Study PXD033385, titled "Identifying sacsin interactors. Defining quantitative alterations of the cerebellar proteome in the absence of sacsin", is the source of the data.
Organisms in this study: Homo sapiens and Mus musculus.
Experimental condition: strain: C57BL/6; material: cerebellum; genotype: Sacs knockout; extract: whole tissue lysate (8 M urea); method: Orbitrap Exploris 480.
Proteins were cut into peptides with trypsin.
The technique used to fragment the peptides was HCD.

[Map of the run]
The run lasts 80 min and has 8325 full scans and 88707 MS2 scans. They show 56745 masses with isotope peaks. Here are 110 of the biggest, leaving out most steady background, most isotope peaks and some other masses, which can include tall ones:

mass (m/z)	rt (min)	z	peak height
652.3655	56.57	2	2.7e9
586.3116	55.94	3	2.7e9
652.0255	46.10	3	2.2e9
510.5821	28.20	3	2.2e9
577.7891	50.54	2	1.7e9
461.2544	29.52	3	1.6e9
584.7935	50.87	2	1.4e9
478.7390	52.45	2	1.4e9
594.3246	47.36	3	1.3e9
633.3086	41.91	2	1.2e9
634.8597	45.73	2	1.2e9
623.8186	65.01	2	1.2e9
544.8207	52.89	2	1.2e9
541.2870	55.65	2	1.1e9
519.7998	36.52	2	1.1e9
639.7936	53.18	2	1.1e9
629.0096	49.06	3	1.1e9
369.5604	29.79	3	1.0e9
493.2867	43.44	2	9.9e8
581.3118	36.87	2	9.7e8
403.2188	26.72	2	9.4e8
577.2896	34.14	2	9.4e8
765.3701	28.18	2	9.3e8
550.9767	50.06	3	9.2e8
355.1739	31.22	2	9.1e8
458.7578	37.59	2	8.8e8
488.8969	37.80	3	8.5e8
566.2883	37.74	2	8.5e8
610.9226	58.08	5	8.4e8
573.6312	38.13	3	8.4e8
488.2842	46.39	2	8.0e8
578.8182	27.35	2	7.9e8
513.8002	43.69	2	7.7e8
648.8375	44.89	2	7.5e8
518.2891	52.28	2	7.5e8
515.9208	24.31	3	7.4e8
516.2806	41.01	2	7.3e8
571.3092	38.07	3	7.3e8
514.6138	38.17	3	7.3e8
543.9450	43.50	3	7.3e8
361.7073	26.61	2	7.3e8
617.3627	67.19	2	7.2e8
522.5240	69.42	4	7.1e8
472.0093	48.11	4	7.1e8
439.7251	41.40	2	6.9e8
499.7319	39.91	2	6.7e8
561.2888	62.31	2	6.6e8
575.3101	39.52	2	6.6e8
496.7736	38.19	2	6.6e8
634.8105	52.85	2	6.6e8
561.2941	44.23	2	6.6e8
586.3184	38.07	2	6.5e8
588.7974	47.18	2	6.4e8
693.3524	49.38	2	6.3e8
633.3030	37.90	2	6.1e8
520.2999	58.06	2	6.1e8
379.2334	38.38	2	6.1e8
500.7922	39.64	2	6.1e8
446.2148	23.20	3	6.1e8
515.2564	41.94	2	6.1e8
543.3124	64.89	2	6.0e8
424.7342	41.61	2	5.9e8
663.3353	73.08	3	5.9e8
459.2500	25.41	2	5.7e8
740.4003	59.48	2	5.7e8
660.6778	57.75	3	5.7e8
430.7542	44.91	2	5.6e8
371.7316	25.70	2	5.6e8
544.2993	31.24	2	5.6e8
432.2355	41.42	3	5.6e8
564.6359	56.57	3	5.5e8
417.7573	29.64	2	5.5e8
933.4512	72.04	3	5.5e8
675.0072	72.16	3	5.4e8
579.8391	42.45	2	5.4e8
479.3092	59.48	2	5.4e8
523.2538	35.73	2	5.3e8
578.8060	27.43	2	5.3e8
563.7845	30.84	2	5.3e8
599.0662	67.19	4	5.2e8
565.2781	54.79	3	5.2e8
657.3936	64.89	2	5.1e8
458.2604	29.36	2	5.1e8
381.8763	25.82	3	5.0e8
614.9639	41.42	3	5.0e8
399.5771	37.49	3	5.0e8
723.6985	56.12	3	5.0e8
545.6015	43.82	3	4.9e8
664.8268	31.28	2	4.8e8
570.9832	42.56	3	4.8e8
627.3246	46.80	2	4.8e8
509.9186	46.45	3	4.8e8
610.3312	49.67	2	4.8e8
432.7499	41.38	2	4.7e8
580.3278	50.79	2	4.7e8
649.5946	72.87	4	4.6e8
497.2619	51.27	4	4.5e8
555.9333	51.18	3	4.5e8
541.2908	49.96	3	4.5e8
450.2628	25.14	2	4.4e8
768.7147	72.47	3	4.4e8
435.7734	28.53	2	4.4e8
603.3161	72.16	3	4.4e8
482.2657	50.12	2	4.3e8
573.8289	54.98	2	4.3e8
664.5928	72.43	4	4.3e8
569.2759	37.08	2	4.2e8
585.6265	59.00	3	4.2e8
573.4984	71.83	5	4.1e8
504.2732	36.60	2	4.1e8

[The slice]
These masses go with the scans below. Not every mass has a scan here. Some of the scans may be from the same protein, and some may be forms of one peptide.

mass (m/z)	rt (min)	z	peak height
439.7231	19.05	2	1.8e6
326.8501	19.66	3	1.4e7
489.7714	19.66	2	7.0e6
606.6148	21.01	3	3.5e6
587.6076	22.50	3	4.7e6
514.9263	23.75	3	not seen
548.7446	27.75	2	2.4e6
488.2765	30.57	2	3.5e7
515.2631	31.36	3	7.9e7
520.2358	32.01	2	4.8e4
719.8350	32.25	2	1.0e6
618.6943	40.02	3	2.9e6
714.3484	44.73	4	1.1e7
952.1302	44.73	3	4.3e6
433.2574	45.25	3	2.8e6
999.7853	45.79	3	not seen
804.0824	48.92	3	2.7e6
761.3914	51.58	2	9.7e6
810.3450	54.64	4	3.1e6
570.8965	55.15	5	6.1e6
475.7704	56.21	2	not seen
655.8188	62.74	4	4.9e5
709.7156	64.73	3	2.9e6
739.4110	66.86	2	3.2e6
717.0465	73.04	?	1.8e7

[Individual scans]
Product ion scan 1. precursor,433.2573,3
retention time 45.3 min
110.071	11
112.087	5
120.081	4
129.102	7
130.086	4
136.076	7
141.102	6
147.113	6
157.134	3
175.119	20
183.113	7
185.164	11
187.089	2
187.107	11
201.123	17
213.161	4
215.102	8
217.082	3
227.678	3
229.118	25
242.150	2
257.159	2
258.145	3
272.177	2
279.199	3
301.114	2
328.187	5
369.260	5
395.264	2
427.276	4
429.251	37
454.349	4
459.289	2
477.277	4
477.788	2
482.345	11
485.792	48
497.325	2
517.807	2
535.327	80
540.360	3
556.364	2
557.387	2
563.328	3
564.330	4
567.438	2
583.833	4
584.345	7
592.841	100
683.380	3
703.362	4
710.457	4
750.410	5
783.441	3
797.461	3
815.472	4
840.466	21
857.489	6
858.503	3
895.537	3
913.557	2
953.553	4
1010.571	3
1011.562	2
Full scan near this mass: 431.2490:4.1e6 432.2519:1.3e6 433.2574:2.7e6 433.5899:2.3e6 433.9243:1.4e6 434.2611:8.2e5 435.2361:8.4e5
Suggested sequence: IDVIGNEILRR
Conf.: near certain
Peak annotations: y10++ (592.841), y9++ (535.327), y8++ (485.792), y7++ (429.251), b2 (229.118), y7-NH3 (840.466), y1 (175.119), a2 (201.123), VI-CO internal (185.164), DV-CO internal (187.107), DV internal (215.102), y7 (857.489), b3 (328.187), Imm-R-NH3 (112.087), y10-H2O++ (583.833), y8-NH3++ (477.277), y8-NH3 (953.553), y3-NH3 (427.276), VI internal (213.161), y4-NH3 (540.360), y6-NH3 (783.441), y4++ (279.199), y4 (557.387), GNE internal (301.114)
Further peaks fit a co-eluting peptide: VRLLIDEAIQK [z=3] - y1 (147.113), b3 (369.260), y4 (459.289), b4 (482.345), y6 (703.362), b6 (710.457)

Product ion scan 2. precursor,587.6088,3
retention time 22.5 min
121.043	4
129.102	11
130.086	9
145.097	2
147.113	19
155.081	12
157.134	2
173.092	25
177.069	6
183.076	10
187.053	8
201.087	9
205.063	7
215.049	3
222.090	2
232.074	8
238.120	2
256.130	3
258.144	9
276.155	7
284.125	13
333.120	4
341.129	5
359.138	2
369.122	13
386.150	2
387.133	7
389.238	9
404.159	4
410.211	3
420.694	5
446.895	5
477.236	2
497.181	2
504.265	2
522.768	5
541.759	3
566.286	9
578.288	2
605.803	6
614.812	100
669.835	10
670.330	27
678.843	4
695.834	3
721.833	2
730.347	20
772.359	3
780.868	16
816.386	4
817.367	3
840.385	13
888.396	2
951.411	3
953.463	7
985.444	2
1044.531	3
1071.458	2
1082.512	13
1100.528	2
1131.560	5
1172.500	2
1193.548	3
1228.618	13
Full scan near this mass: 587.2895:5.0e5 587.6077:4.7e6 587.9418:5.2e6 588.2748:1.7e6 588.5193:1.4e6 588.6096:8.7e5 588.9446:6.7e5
Suggested sequence: EATCQPSGTRPEDIEK
Conf.: near certain
Peak annotations: y11++ (614.812), y12-NH3++ (670.330), a2 (173.092), y1 (147.113), y14++ (780.868), b3-H2O (284.125), y11 (1228.618), y1-H2O (129.102), y12-H2O++ (669.835), b2-H2O (183.076), y10++ (566.286), b2 (201.087), y2-H2O (258.144), y1-NH3 (130.086), y3 (389.238), CQ internal (232.074), TC-H2O internal (187.053), y2 (276.155), b4-H2O (387.133), TC internal (205.063), TC-CO internal (177.069), y11-H2O++ (605.803), y10 (1131.560), y9++ (522.768), TCQ internal (333.120), y12++ (678.843), ATCQ internal (404.159), y15++ (816.386), y14-NH3++ (772.359), y9 (1044.531), y13-NH3++ (721.833), y4 (504.265)

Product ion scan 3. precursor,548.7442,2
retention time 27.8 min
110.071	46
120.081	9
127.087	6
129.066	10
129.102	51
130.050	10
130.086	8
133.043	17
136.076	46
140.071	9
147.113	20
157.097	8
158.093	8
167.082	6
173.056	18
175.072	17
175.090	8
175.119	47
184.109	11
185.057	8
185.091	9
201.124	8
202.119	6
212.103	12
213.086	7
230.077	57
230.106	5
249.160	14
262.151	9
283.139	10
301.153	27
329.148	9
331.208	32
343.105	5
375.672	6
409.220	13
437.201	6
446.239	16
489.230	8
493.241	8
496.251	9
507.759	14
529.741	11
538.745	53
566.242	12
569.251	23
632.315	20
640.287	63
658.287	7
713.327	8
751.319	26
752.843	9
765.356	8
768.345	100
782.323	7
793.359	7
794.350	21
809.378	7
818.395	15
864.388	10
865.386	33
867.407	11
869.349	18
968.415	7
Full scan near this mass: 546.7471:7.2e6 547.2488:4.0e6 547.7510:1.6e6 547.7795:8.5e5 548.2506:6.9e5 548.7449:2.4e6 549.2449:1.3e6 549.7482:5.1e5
Suggested sequence: DGGVQAC[Carbamidomethyl]FSR
Conf.: near certain
Peak annotations: y6 (768.345), y5 (640.287), b3 (230.077), y1 (175.119), a4 (301.153), y6-NH3 (751.319), y4 (569.251), b2 (173.056), Imm-C(cam) (133.043), y3 (409.220), y7 (867.407), y2 (262.151), b4 (329.148), Imm-F (120.081), y1-NH3 (158.093), y6-H2O++ (375.672)

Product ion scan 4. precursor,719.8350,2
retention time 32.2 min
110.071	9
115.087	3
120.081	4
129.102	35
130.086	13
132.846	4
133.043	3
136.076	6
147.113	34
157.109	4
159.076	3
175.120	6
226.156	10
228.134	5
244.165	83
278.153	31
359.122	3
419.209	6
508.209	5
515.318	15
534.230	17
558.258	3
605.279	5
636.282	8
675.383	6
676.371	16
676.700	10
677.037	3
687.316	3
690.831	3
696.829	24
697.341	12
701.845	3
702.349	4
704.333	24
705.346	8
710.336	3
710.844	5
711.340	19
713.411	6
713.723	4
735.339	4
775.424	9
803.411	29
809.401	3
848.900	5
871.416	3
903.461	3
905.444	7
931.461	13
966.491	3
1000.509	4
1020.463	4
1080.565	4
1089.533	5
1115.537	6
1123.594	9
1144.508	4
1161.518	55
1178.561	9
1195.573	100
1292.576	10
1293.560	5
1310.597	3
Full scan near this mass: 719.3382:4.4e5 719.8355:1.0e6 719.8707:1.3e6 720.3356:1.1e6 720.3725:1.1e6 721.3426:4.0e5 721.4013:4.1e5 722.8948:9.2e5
Suggested sequence: RFDDAVVQS[Formyl]DMK
Conf.: very likely
Peak annotations: b10 (1161.518), y1-H2O (129.102), y1 (147.113), y2 (278.153), b7 (803.411), b6 (704.333), b4 (534.230), y1-NH3 (130.086), b8 (931.461), b11 (1292.576), y8 (905.444), b3 (419.209), p-H2O++ (710.844), b5 (605.279), y4 (508.209), y6 (735.339), Imm-F (120.081), b10-NH3 (1144.508), y9 (1020.463), QS[Formyl]D internal (359.122), b6-NH3 (687.316)

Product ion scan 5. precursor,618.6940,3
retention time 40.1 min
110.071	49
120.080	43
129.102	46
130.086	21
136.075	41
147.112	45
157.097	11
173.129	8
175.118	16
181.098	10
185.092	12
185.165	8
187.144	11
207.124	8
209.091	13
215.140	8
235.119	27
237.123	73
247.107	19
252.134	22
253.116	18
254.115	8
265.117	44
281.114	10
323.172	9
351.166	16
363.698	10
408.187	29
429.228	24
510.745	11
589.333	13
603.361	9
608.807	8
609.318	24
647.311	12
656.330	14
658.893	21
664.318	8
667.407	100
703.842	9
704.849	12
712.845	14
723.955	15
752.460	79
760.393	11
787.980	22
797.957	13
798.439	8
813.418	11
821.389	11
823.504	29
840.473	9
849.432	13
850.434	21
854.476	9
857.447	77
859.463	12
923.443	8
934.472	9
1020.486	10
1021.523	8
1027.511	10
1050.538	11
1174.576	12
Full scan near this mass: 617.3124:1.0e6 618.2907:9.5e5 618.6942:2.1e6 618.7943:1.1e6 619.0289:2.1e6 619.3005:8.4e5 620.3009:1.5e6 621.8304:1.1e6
Suggested sequence: [Gln->pyro-Glu]-QPAAGLPGRPVSRVPQLK
Conf.: very likely
Peak annotations: y12++ (667.407), y14++ (752.460), y1-H2O (129.102), y1 (147.112), b5 (408.187), y16++ (823.504), y15++ (787.980), a3 (252.134), y12-NH3++ (658.893), y1-NH3 (130.086), b4 (351.166), y13++ (723.955), b16++ (797.957), b2 (209.091), a2 (181.098), a4 (323.172), b17++ (854.476)

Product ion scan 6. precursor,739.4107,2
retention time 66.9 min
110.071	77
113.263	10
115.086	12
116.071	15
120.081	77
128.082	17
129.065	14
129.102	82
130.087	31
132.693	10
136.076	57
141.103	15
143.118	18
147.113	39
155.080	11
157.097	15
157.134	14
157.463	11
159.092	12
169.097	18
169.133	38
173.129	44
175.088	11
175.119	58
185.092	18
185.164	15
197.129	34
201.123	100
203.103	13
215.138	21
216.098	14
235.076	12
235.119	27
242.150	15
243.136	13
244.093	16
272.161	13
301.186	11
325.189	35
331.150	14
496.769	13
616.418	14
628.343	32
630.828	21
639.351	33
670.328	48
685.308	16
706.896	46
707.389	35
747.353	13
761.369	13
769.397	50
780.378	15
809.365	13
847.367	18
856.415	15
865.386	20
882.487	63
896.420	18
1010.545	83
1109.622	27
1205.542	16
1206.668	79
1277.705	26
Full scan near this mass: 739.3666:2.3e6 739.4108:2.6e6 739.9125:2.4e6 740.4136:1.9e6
Suggested sequence: SIAPVQLVNFAYR
Conf.: near certain
Peak annotations: b2 (201.123), y8 (1010.545), y10 (1206.668), Imm-F (120.081), y7 (882.487), y1 (175.119), Imm-Y (136.076), y6 (769.397), y5 (670.328), a2 (173.129), PV-CO internal (169.133), PVQ internal (325.189), PV internal (197.129), y11++ (639.351), y9 (1109.622), y11 (1277.705), AP internal (169.097), AP-CO internal (141.103), QL internal (242.150), b3 (272.161)

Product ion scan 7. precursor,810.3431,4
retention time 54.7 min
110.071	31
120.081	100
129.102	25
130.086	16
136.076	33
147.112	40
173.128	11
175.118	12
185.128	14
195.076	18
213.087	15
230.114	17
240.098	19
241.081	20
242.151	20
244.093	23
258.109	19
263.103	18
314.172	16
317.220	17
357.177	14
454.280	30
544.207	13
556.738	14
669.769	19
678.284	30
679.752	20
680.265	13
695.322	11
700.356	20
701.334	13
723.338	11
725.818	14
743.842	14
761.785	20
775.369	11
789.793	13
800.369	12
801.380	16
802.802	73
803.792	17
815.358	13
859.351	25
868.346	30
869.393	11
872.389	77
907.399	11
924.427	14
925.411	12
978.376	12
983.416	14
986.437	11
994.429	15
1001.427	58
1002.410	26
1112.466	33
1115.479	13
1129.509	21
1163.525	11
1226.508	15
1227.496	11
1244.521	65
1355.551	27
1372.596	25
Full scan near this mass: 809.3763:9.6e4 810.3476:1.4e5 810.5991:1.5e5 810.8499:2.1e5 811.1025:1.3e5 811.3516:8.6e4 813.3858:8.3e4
Suggested sequence: QEFDTMEDHAGDYTLLQDQEGDMDHGLK
Conf.: very likely
Peak annotations: Imm-F (120.081), y8 (872.389), y11 (1244.521), y9 (1001.427), y1 (147.112), Imm-Y (136.076), y10-NH3 (1112.466), Imm-H (110.071), y4 (454.280), b15-H2O++ (868.346), y12-NH3++ (678.284), y12-NH3 (1355.551), y12 (1372.596), y1-H2O (129.102), QD internal (244.093), y10 (1129.509), b2-NH3 (241.081), LQ internal (242.151), b13-NH3++ (761.785), y6 (700.356), b12-H2O++ (679.752), b2 (258.109), b2-H2O (240.098), FD internal (263.103), a2 (230.114), y3 (317.220), y1-NH3 (130.086), y11-H2O (1226.508), y26+++ (994.429), y9-H2O (983.416), y10-NH3++ (556.738), LQD internal (357.177), y7 (815.358), y11-NH3 (1227.496)

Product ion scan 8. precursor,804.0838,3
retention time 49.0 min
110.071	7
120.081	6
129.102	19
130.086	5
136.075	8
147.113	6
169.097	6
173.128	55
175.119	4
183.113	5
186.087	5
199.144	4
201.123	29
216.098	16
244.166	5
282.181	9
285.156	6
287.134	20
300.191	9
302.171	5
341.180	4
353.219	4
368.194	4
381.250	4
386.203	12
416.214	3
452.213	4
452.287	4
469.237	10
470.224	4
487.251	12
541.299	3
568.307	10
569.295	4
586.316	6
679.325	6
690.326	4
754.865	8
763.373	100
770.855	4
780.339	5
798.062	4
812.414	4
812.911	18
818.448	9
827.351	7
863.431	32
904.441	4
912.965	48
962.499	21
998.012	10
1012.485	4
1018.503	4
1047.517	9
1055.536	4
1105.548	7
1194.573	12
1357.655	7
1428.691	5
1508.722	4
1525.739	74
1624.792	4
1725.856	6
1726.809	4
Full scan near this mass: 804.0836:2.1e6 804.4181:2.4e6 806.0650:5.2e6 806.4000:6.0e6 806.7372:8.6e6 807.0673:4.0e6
Suggested sequence: TVTNAVVTVPAYFNDSQRQATK
Conf.: near certain
Peak annotations: y13++ (763.373), y13 (1525.739), a2 (173.128), y16++ (912.965), y15++ (863.431), b2 (201.123), y17++ (962.499), TNA internal (287.134), y1-H2O (129.102), y14++ (812.911), TN internal (216.098), VTNA internal (386.203), b5 (487.251), b6-H2O (568.307), b5-H2O (469.237), y18++ (998.012), VVT internal (300.191), y7 (818.448), y9 (1047.517), VVT-H2O internal (282.181), y13-NH3++ (754.865), Imm-Y (136.075), y11 (1357.655), PA internal (169.097), NAV internal (285.156), y15 (1725.856), Imm-F (120.081), y1 (147.113), b6 (586.316), y11++ (679.325), b2-H2O (183.113), y1-NH3 (130.086), y12 (1428.691), NA internal (186.087), b3 (302.171), b6-NH3 (569.295), b5-NH3 (470.224), y13-NH3 (1508.722), VV internal (199.144), b4 (416.214)

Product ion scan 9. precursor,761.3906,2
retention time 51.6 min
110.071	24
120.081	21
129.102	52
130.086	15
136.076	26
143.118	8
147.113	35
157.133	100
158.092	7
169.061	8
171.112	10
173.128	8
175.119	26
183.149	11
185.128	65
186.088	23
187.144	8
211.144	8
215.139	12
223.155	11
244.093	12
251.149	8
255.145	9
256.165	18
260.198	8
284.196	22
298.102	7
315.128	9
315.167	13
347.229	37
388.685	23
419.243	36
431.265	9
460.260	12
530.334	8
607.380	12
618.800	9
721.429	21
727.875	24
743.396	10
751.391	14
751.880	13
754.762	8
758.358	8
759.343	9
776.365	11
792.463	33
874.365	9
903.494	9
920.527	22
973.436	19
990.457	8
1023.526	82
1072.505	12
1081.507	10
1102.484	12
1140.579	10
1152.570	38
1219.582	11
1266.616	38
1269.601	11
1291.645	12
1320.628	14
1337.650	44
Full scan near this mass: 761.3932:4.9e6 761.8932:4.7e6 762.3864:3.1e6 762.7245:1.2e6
Suggested sequence: AIANECQANFISIK
Conf.: near certain
Peak annotations: a2 (157.133), y9 (1023.526), b2 (185.128), y1-H2O (129.102), y12 (1337.650), y11 (1266.616), y10 (1152.570), y3 (347.229), y1 (147.113), y7 (792.463), AN internal (186.088), y8 (920.527), y6 (721.429), Imm-F (120.081), b3 (256.165), y1-NH3 (130.086), y12-NH3 (1320.628), y5 (607.380), NE internal (244.093), ANE internal (315.128), y8-NH3 (903.494), y2 (260.198), AN-CO internal (158.092)

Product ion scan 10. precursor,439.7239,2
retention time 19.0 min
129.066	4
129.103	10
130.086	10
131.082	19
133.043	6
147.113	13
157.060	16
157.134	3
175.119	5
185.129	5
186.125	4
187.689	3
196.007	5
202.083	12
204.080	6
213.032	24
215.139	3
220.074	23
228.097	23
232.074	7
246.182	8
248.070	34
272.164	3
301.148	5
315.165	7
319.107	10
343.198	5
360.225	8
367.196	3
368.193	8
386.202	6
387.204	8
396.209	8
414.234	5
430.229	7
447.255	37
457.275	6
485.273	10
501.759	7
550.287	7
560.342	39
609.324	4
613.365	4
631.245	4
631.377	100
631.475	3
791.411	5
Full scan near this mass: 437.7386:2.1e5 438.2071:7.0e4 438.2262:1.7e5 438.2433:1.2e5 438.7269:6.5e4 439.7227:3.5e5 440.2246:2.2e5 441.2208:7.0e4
Suggested sequence: SC[Carbamidomethyl]AISNVK
Conf.: toss-up
Next best: SC[Carbamidomethyl]ALSNVK, toss-up
Peak annotations, assuming the first: y6 (631.377), y5 (560.342), y4 (447.255), b2 (248.070), a2 (220.074), y1 (147.113), SN internal (202.083), y1-H2O (129.103), b3 (319.107), y1-NH3 (130.086), y7-H2O++ (387.204), y2 (246.182), y7++ (396.209), y3 (360.225), C[Carbamidomethyl]A internal (232.074), ISN internal (315.165), y4-NH3 (430.229), Imm-C(cam) (133.043), AISN internal (386.202), C[Carbamidomethyl]A-CO internal (204.080), ISNV internal (414.234), y3-NH3 (343.198), y7 (791.411), SNV internal (301.148), AI internal (185.129), y6-H2O (613.365), AI-CO internal (157.134), y5-NH3++ (272.164)

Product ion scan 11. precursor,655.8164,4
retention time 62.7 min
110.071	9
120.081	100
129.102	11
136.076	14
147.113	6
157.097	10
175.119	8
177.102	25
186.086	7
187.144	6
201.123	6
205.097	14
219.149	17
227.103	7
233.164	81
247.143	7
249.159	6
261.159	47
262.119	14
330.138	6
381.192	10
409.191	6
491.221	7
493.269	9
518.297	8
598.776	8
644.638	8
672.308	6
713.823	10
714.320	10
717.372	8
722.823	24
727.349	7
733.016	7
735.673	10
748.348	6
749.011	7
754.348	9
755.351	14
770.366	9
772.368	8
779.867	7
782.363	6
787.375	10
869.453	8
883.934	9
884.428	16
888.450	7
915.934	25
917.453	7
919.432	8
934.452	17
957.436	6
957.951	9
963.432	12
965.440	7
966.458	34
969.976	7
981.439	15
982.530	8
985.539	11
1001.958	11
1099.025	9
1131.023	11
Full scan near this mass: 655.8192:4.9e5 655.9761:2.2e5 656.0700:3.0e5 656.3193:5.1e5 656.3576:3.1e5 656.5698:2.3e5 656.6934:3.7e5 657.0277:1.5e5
Suggested sequence: IFVGSNATGTELRHW[Dioxidation]SDM[Oxidation]LANPR
Conf.: long shot
Peak annotations: Imm-F (120.081), a2 (233.164), b2 (261.159), y16++ (966.458), y15++ (915.934), FV-CO internal (219.149), y16-CH4SO++ (934.452), y15-CH4SO++ isotope (884.428), y20++ (1131.023), VG-CO internal (129.102), VG internal (157.097), y21+++ (787.375), y20-CH4SO++ (1099.025), y20+++ (754.348), y15-CH4SO++ (883.934), Imm-H (110.071), y16-NH3++ (957.951), y8 (919.432), y12++ (772.368), y16+++ (644.638), y6 (717.372), y1 (175.119), FV internal (247.143), NA internal (186.086), GSNA internal (330.138)

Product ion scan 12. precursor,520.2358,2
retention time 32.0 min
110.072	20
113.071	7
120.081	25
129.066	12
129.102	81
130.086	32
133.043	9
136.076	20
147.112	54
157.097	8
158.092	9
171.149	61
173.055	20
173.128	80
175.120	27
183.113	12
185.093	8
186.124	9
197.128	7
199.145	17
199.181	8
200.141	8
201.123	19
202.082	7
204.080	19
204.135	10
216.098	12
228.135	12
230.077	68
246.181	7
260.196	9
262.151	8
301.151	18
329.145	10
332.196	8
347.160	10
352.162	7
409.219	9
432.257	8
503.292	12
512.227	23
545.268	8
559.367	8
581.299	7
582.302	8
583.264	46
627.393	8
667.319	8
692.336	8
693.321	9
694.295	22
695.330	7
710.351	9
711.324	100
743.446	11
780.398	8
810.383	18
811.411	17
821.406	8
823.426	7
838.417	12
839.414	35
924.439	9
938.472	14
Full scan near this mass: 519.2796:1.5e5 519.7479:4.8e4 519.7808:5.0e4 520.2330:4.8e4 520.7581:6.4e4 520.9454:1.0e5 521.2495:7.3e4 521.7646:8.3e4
Compared with scan 3, the neutral mass is about 57.02 Da lighter. Shared peaks include that scan's b2, b3, b4, y1, y2 and y3. Shifted by that mass: scan 3's y4 to 512.227, y5 to 583.264, y6 to 711.324.
Suggested sequence: DGGVQACFSR
Conf.: near certain
Peak annotations: y6 (711.324), b3 (230.077), y5 (583.264), y1 (175.120), Imm-F (120.081), y4 (512.227), y6-NH3 (694.295), b2 (173.055), a4 (301.151), y6-H2O++ (347.160), b4 (329.145), y3 (409.219), y1-NH3 (158.092), y9 (924.439), y2 (262.151), a3 (202.082)

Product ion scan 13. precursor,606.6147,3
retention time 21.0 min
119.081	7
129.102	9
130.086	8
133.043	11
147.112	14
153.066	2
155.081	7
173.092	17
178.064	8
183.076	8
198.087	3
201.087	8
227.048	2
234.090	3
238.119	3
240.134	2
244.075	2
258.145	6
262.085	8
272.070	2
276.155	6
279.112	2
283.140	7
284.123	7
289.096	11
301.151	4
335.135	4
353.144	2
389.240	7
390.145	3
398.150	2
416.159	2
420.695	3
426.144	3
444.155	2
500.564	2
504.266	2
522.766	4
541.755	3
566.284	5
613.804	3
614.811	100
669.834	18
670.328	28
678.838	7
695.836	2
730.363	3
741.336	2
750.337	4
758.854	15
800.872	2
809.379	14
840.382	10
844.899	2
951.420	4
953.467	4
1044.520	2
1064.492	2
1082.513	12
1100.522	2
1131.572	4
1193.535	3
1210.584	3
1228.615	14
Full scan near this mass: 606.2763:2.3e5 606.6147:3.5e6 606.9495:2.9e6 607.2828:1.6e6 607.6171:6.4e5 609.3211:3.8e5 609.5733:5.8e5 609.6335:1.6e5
Compared with scan 2, this peptide measures about 57.02 Da heavier. The peaks in common include that scan's y4, y9, y9++, y10, y10++, y11, y11++ and y12++. Shifted by that mass, divided by the ion's charge: that scan's y14++ to 809.379, y15++ to 844.899.
Suggested sequence: EATC[Carbamidomethyl]QPSGTRPEDIEK
Conf.: near certain
Peak annotations: y11++ (614.811), y12-NH3++ (670.328), y12-H2O++ (669.834), a2 (173.092), y13++ (758.854), y1 (147.112), y11 (1228.615), y14++ (809.379), Imm-C(cam) (133.043), C[Carbamidomethyl]Q internal (289.096), y1-H2O (129.102), TC[Carbamidomethyl] internal (262.085), y1-NH3 (130.086), b2-H2O (183.076), b2 (201.087), b3-H2O (284.123), y12++ (678.838), y3 (389.240), y2 (276.155), y2-H2O (258.145), y10++ (566.284), y10 (1131.572), y13-NH3++ (750.337), y9++ (522.766), TC[Carbamidomethyl]Q internal (390.145), y6 (730.363), TC[Carbamidomethyl]-CO internal (234.090), y14-NH3++ (800.872), TC[Carbamidomethyl]-H2O internal (244.075), b4-H2O (444.155), y9 (1044.520), y15++ (844.899), y4 (504.266)

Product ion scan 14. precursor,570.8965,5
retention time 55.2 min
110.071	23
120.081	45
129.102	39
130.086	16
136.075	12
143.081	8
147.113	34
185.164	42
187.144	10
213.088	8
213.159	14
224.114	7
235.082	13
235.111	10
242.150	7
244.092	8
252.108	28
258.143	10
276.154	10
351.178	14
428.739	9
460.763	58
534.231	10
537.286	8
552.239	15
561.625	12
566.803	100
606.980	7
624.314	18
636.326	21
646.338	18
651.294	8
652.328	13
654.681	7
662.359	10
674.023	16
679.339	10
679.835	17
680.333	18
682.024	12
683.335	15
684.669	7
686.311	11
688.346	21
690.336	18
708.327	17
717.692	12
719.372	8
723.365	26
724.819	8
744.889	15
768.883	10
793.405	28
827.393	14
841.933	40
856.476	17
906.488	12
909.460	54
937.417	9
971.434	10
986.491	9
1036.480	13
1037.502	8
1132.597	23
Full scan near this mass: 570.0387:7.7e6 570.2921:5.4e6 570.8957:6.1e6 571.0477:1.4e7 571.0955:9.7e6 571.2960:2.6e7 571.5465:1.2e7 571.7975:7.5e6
Suggested sequence: EGHEVVGVFTIPDKDGKADPLGLEAEK
Conf.: very likely
Peak annotations: Imm-F (120.081), y16++ (841.933), y1-H2O (129.102), y1 (147.113), y15++ (793.405), Imm-H (110.071), a7 (680.333), y6 (646.338), y8 (856.476), b7 (708.327), y1-NH3 (130.086), b5 (552.239), y16+++ (561.625), y19+++ (682.024), y2 (276.154), y2-H2O (258.143), b5-H2O (534.231), y8++ (428.739), b10-H2O (1037.502)

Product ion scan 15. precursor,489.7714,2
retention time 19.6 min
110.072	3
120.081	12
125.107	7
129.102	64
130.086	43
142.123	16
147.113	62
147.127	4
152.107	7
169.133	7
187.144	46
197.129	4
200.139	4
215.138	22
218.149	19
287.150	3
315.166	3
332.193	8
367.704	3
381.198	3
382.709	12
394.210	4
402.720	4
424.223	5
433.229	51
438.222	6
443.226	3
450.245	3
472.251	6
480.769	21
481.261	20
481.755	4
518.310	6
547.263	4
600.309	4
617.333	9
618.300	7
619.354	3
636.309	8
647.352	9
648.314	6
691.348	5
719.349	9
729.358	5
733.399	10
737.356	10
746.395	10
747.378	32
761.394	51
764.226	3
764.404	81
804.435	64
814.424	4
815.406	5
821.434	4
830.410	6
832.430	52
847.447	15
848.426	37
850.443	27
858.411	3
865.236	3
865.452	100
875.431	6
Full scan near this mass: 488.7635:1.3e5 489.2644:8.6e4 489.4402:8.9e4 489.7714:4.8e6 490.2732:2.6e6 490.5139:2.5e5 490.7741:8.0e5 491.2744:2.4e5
Suggested sequence: LTFRENAK
Conf.: near certain
Peak annotations: y7 (865.452), y6 (764.404), y1-H2O (129.102), a7 (804.435), y1 (147.113), b7 (832.430), b6 (761.394), y7++ (433.229), a2 (187.144), y1-NH3 (130.086), y7-NH3 (848.426), y6-NH3 (747.378), b2 (215.138), p-H2O++ (480.769), p-NH3++ (481.261), y2 (218.149), y7-H2O (847.447), Imm-F (120.081), y6++ (382.709), y6-H2O (746.395), a6 (733.399), y5 (617.333), b5 (647.352), y3 (332.193), b4 (518.310), b7-NH3 (815.406), y7-H2O++ (424.223), y5-NH3 (600.309), b7-H2O (814.424), FREN internal (547.263), y2-H2O (200.139), b2-H2O (197.129), a5 (619.354), y3-NH3 (315.166), b6++ (381.198), y4-H2O (443.226)

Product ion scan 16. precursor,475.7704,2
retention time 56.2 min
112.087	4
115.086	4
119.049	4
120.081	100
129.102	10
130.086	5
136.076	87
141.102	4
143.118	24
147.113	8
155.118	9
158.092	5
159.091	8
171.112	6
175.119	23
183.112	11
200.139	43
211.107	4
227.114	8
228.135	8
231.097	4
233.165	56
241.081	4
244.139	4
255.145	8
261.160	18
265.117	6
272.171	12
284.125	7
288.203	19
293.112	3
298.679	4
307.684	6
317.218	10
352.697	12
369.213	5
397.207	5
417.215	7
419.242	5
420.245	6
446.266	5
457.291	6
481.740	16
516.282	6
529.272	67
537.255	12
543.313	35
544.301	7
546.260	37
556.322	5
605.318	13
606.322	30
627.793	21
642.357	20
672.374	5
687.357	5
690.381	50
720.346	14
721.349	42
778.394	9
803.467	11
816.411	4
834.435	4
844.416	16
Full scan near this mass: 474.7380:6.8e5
Suggested sequence: FLFPEGIK
Conf.: near certain
Peak annotations: Imm-F (120.081), a2 (233.165), y6 (690.381), y5 (543.313), b2 (261.160), y7 (803.467), y1-H2O (129.102), y3 (317.218), y1 (147.113), PEG internal (284.125), y1-NH3 (130.086), PEGI internal (397.207), y6-H2O (672.374)

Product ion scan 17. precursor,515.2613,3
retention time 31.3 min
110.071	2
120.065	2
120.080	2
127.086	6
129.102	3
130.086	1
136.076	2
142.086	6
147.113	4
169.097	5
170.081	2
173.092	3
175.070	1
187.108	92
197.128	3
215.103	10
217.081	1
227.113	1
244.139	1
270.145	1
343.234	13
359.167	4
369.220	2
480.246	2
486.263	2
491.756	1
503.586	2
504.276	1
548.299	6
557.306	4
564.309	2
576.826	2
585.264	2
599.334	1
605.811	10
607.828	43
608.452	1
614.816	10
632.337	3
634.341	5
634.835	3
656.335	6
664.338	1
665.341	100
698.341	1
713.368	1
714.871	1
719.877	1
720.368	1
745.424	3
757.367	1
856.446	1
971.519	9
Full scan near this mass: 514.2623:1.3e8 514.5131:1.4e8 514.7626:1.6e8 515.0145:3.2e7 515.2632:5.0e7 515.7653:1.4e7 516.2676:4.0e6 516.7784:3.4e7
Suggested sequence: DVDSRPEIQRLDT
Conf.: near certain
Peak annotations: y11++ (665.341), a2 (187.108), y10++ (607.828), b2 (215.103), y8 (971.519), y11-H2O++ (656.335), DSR internal (359.167), y5 (632.337), y6 (745.424), y8++ (486.263), y1 (120.065), y9++ (564.309), y7-H2O (856.446), y4 (504.276), SR internal (244.139), y12++ (714.871), y2-H2O (217.081)

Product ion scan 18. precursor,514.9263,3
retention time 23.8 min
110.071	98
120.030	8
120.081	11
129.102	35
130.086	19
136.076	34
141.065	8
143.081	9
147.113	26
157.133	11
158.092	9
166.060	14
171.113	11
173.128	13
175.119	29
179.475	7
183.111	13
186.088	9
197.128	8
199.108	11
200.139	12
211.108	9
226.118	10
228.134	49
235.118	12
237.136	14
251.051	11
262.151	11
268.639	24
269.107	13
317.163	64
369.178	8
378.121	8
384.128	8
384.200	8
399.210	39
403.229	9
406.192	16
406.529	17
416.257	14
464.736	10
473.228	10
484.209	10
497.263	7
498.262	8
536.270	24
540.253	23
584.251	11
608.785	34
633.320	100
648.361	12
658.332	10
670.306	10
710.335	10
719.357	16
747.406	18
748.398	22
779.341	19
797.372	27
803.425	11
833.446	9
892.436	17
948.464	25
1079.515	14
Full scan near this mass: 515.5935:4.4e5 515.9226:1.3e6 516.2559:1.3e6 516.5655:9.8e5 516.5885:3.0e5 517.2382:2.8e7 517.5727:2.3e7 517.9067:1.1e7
Suggested sequence: LNVHMDSIPHHRS
Conf.: near certain
Peak annotations: y5 (633.320), Imm-H (110.071), y5++ (317.163), b2 (228.134), y3 (399.210), y10++ (608.785), b7 (797.372), y8 (948.464), y4 (536.270), y4++ (268.639), y9++ (540.253), b7-H2O (779.341), y10+++ isotope (406.529), b8-H2O (892.436), y10+++ (406.192), b12++ (719.357), y9 (1079.515), VH internal (237.136), HM internal (269.107), PH internal (235.118), a2 (200.139), y2 (262.151), y11++ (658.332), b6 (710.335), b2-NH3 (211.108), y7 (833.446)

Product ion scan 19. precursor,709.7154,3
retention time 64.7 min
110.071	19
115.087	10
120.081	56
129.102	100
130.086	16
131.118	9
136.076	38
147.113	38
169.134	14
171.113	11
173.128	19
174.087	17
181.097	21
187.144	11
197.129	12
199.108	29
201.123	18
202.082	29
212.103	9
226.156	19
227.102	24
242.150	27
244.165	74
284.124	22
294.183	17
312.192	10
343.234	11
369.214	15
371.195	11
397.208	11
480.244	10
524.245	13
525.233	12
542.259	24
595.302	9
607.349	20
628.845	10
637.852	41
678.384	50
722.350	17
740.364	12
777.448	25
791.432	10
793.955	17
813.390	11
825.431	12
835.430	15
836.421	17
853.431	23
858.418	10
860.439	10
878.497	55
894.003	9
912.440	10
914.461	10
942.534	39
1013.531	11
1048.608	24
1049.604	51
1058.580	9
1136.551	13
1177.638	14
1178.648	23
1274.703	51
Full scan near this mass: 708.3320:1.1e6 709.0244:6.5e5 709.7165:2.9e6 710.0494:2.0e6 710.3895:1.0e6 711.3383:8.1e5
Suggested sequence: NSSGPVPTLPEGITVAYTVPK
Conf.: near certain
Peak annotations: y1-H2O (129.102), y2 (244.165), y8 (878.497), y12 (1274.703), y6 (678.384), y12++ (637.852), Imm-Y (136.076), y1 (147.113), PT internal (199.108), b2 (202.082), y7 (777.448), PE internal (227.102), b6 (542.259), y10 (1048.608), b9 (853.431), PEG internal (284.124), PT-H2O internal (181.097), y5 (607.349), TV-CO internal (173.128), y2-H2O (226.156), TV internal (201.123), PVP internal (294.183), a2 (174.087), b8-H2O (722.350), b9-NH3 (836.421), y1-NH3 (130.086), b9-H2O (835.430), PV-CO internal (169.134), y11 (1177.638), b6-H2O (524.245), b12 (1136.551), b6-NH3 (525.233), PV internal (197.129), b8 (740.364), GI internal (171.113), LPEG internal (397.208), y3 (343.234), y12-H2O++ (628.845), PTL internal (312.192)

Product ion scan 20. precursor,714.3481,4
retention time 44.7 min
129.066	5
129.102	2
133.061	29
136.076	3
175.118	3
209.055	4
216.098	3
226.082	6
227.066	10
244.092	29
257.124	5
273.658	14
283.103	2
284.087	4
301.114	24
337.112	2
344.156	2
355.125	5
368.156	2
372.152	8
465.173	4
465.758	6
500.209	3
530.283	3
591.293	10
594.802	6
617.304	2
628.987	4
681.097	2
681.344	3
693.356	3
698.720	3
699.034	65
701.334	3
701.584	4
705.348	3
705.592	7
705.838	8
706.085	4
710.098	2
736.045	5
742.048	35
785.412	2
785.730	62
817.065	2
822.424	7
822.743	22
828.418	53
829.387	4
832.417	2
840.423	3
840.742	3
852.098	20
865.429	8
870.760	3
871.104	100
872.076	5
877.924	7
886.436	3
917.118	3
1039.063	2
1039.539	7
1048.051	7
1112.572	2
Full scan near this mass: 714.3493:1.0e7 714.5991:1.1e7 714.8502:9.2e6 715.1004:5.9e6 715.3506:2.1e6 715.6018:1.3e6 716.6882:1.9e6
Suggested sequence: DQGAQMEPLLPTRNDEEAVVDRGGTR
Conf.: near certain
Peak annotations: y24+++ (871.104), y19+++ (699.034), y21+++ (785.730), y22+++ (828.418), y20+++ (742.048), b2 (244.092), b3 (301.114), y23+++ (852.098), y5++ (273.658), y16+++ (591.293), b2-NH3 (227.066), b4 (372.152), y19-NH3++ (1039.539), y16-NH3++ (877.924), y19++ (1048.051), y11++ (594.802), y9++ (465.758), b2-H2O (226.082), GA internal (129.066), QGA internal (257.124), b4-NH3 (355.125), b3-NH3 (284.087), y15-NH3++ (829.387), y17+++ (628.987), y1 (175.118), b5 (500.209), y16++ (886.436), a2 (216.098), y10++ (530.283), p-NH3++++ (710.098), b3-H2O (283.103), a4 (344.156), y20++ (1112.572)

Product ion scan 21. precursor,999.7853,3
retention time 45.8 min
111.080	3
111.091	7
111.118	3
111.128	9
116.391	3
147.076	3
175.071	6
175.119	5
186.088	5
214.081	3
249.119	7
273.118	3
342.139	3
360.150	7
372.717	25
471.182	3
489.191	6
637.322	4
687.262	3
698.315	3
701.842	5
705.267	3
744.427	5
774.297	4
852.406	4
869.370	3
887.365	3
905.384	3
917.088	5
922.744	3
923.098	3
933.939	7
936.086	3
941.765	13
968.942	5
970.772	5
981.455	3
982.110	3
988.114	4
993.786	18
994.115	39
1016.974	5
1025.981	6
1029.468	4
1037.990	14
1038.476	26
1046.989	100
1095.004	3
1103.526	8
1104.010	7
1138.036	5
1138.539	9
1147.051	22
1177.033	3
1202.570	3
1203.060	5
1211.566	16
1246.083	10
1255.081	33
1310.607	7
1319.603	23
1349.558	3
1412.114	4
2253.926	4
Suggested sequence: SSGQESESIPEYTAEEEREDNRLWR
Conf.: near certain
Peak annotations: y16++ (1046.989), p-NH3+++ (994.115), y20++ (1255.081), y16-NH3++ (1038.476), y5++ (372.717), y21++ (1319.603), y18++ (1147.051), p-H2O+++ (993.786), y19++ (1211.566), y16-H2O++ (1037.990), y23+++ (941.765), y20-H2O++ (1246.083), y18-NH3++ (1138.539), y17++ (1103.526), y14++ (933.939), y21-H2O++ (1310.607), b4 (360.150), b5 (489.191), b2 (175.071), y19-NH3++ (1203.060), y10++ (701.842), y1 (175.119), y24+++ (970.772), y18-H2O++ (1138.036), GQ internal (186.088), y5 (744.427), b24++ (1412.114), y13++ (852.406), b8-H2O (774.297), y9++ (637.322), b20 (2253.926), b7 (705.267), b9-H2O (887.365), SGQ internal (273.118), a2 (147.076), y19-H2O++ (1202.570), b3-H2O (214.081), b5-H2O (471.182), b7-H2O (687.262), b9 (905.384), b4-H2O (342.139)

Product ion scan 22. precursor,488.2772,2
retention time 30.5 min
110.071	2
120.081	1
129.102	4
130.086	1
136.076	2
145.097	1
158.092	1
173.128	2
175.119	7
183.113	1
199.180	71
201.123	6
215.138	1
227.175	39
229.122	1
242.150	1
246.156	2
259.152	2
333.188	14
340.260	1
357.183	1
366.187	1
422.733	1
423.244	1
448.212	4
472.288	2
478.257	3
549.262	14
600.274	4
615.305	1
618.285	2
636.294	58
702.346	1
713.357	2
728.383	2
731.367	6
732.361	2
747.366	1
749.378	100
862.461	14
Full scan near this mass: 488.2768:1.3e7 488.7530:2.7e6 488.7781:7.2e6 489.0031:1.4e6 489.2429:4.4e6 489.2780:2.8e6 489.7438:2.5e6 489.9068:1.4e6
Suggested sequence: LLLSTDSAR
Conf.: near certain
Peak annotations: y7 (749.378), a2 (199.180), y6 (636.294), b2 (227.175), y8 (862.461), y5 (549.262), y3 (333.188), y1 (175.119), LS internal (201.123), y7-H2O (731.367), y4 (448.212), LS-CO internal (173.128), y6-H2O (618.285), y2 (246.156), b3 (340.260), LS-H2O internal (183.113), y1-NH3 (158.092), y8-H2O++ (422.733), y7-H2O++ (366.187)

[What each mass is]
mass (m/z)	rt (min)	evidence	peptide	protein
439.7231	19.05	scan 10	SC[Carbamidomethyl]AISNVK (I or L uncertain)	Aldh1l1
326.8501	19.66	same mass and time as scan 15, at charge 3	LTFRENAK	Mapt
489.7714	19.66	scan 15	LTFRENAK	Mapt
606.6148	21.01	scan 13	EATC[Carbamidomethyl]QPSGTRPEDIEK	Mapt
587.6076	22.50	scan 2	EATCQPSGTRPEDIEK	Mapt
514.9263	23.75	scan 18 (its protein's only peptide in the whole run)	LNVHMDSIPHHRS	Selenot (rests on one peptide)
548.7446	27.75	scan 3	DGGVQAC[Carbamidomethyl]FSR	Gnai3
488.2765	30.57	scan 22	LLLSTDSAR	Slc3a2
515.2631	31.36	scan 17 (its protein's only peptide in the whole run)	DVDSRPEIQRLDT	Cmtm4 (rests on one peptide)
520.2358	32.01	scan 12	DGGVQACFSR	Gnai3
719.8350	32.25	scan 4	RFDDAVVQS[Formyl]DMK	Hspa8
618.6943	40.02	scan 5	[Gln->pyro-Glu]-QPAAGLPGRPVSRVPQLK	Mapt
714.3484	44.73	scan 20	DQGAQMEPLLPTRNDEEAVVDRGGTR	Slc4a10
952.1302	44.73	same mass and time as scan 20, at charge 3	DQGAQMEPLLPTRNDEEAVVDRGGTR	Slc4a10
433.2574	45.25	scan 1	IDVIGNEILRR	Clip3
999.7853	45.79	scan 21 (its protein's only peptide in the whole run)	SSGQESESIPEYTAEEEREDNRLWR	Prune2 (rests on one peptide)
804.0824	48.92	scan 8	TVTNAVVTVPAYFNDSQRQATK	Hspa8
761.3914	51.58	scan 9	AIANECQANFISIK	Vcp
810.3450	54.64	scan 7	QEFDTMEDHAGDYTLLQDQEGDMDHGLK	Mapt
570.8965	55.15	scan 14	EGHEVVGVFTIPDKDGKADPLGLEAEK	Aldh1l1
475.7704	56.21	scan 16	FLFPEGIK	Aldh1l1 (or a close relative)
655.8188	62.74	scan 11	IFVGSNATGTELRHW[Dioxidation]SDM[Oxidation]LANPR (only a guess)	Syt2, if the peptide is right
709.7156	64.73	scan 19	NSSGPVPTLPEGITVAYTVPK	Uba5
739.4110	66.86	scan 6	SIAPVQLVNFAYR	Tmem266
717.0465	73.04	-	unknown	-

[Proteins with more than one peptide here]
- Scans 2, 5, 7, 13 and 15: 4 peptides of Microtubule-associated protein tau (Mapt, P10637). These scans cover residues 6-33, 148-163, 333-350 and 668-675 of its 733 residues.
- Scans 4 and 8: 2 peptides of Heat shock cognate 71 kDa protein (Hspa8, P63017). These scans cover residues 77-88 and 138-159 of its 646 residues.
- Scans 10, 14 and 16: 3 peptides of Cytosolic 10-formyltetrahydrofolate dehydrogenase (Aldh1l1, Q8R0Y6). These scans cover residues 22-48, 167-174 and 661-668 of its 902 residues. 1 of the peptides could also come from a close relative.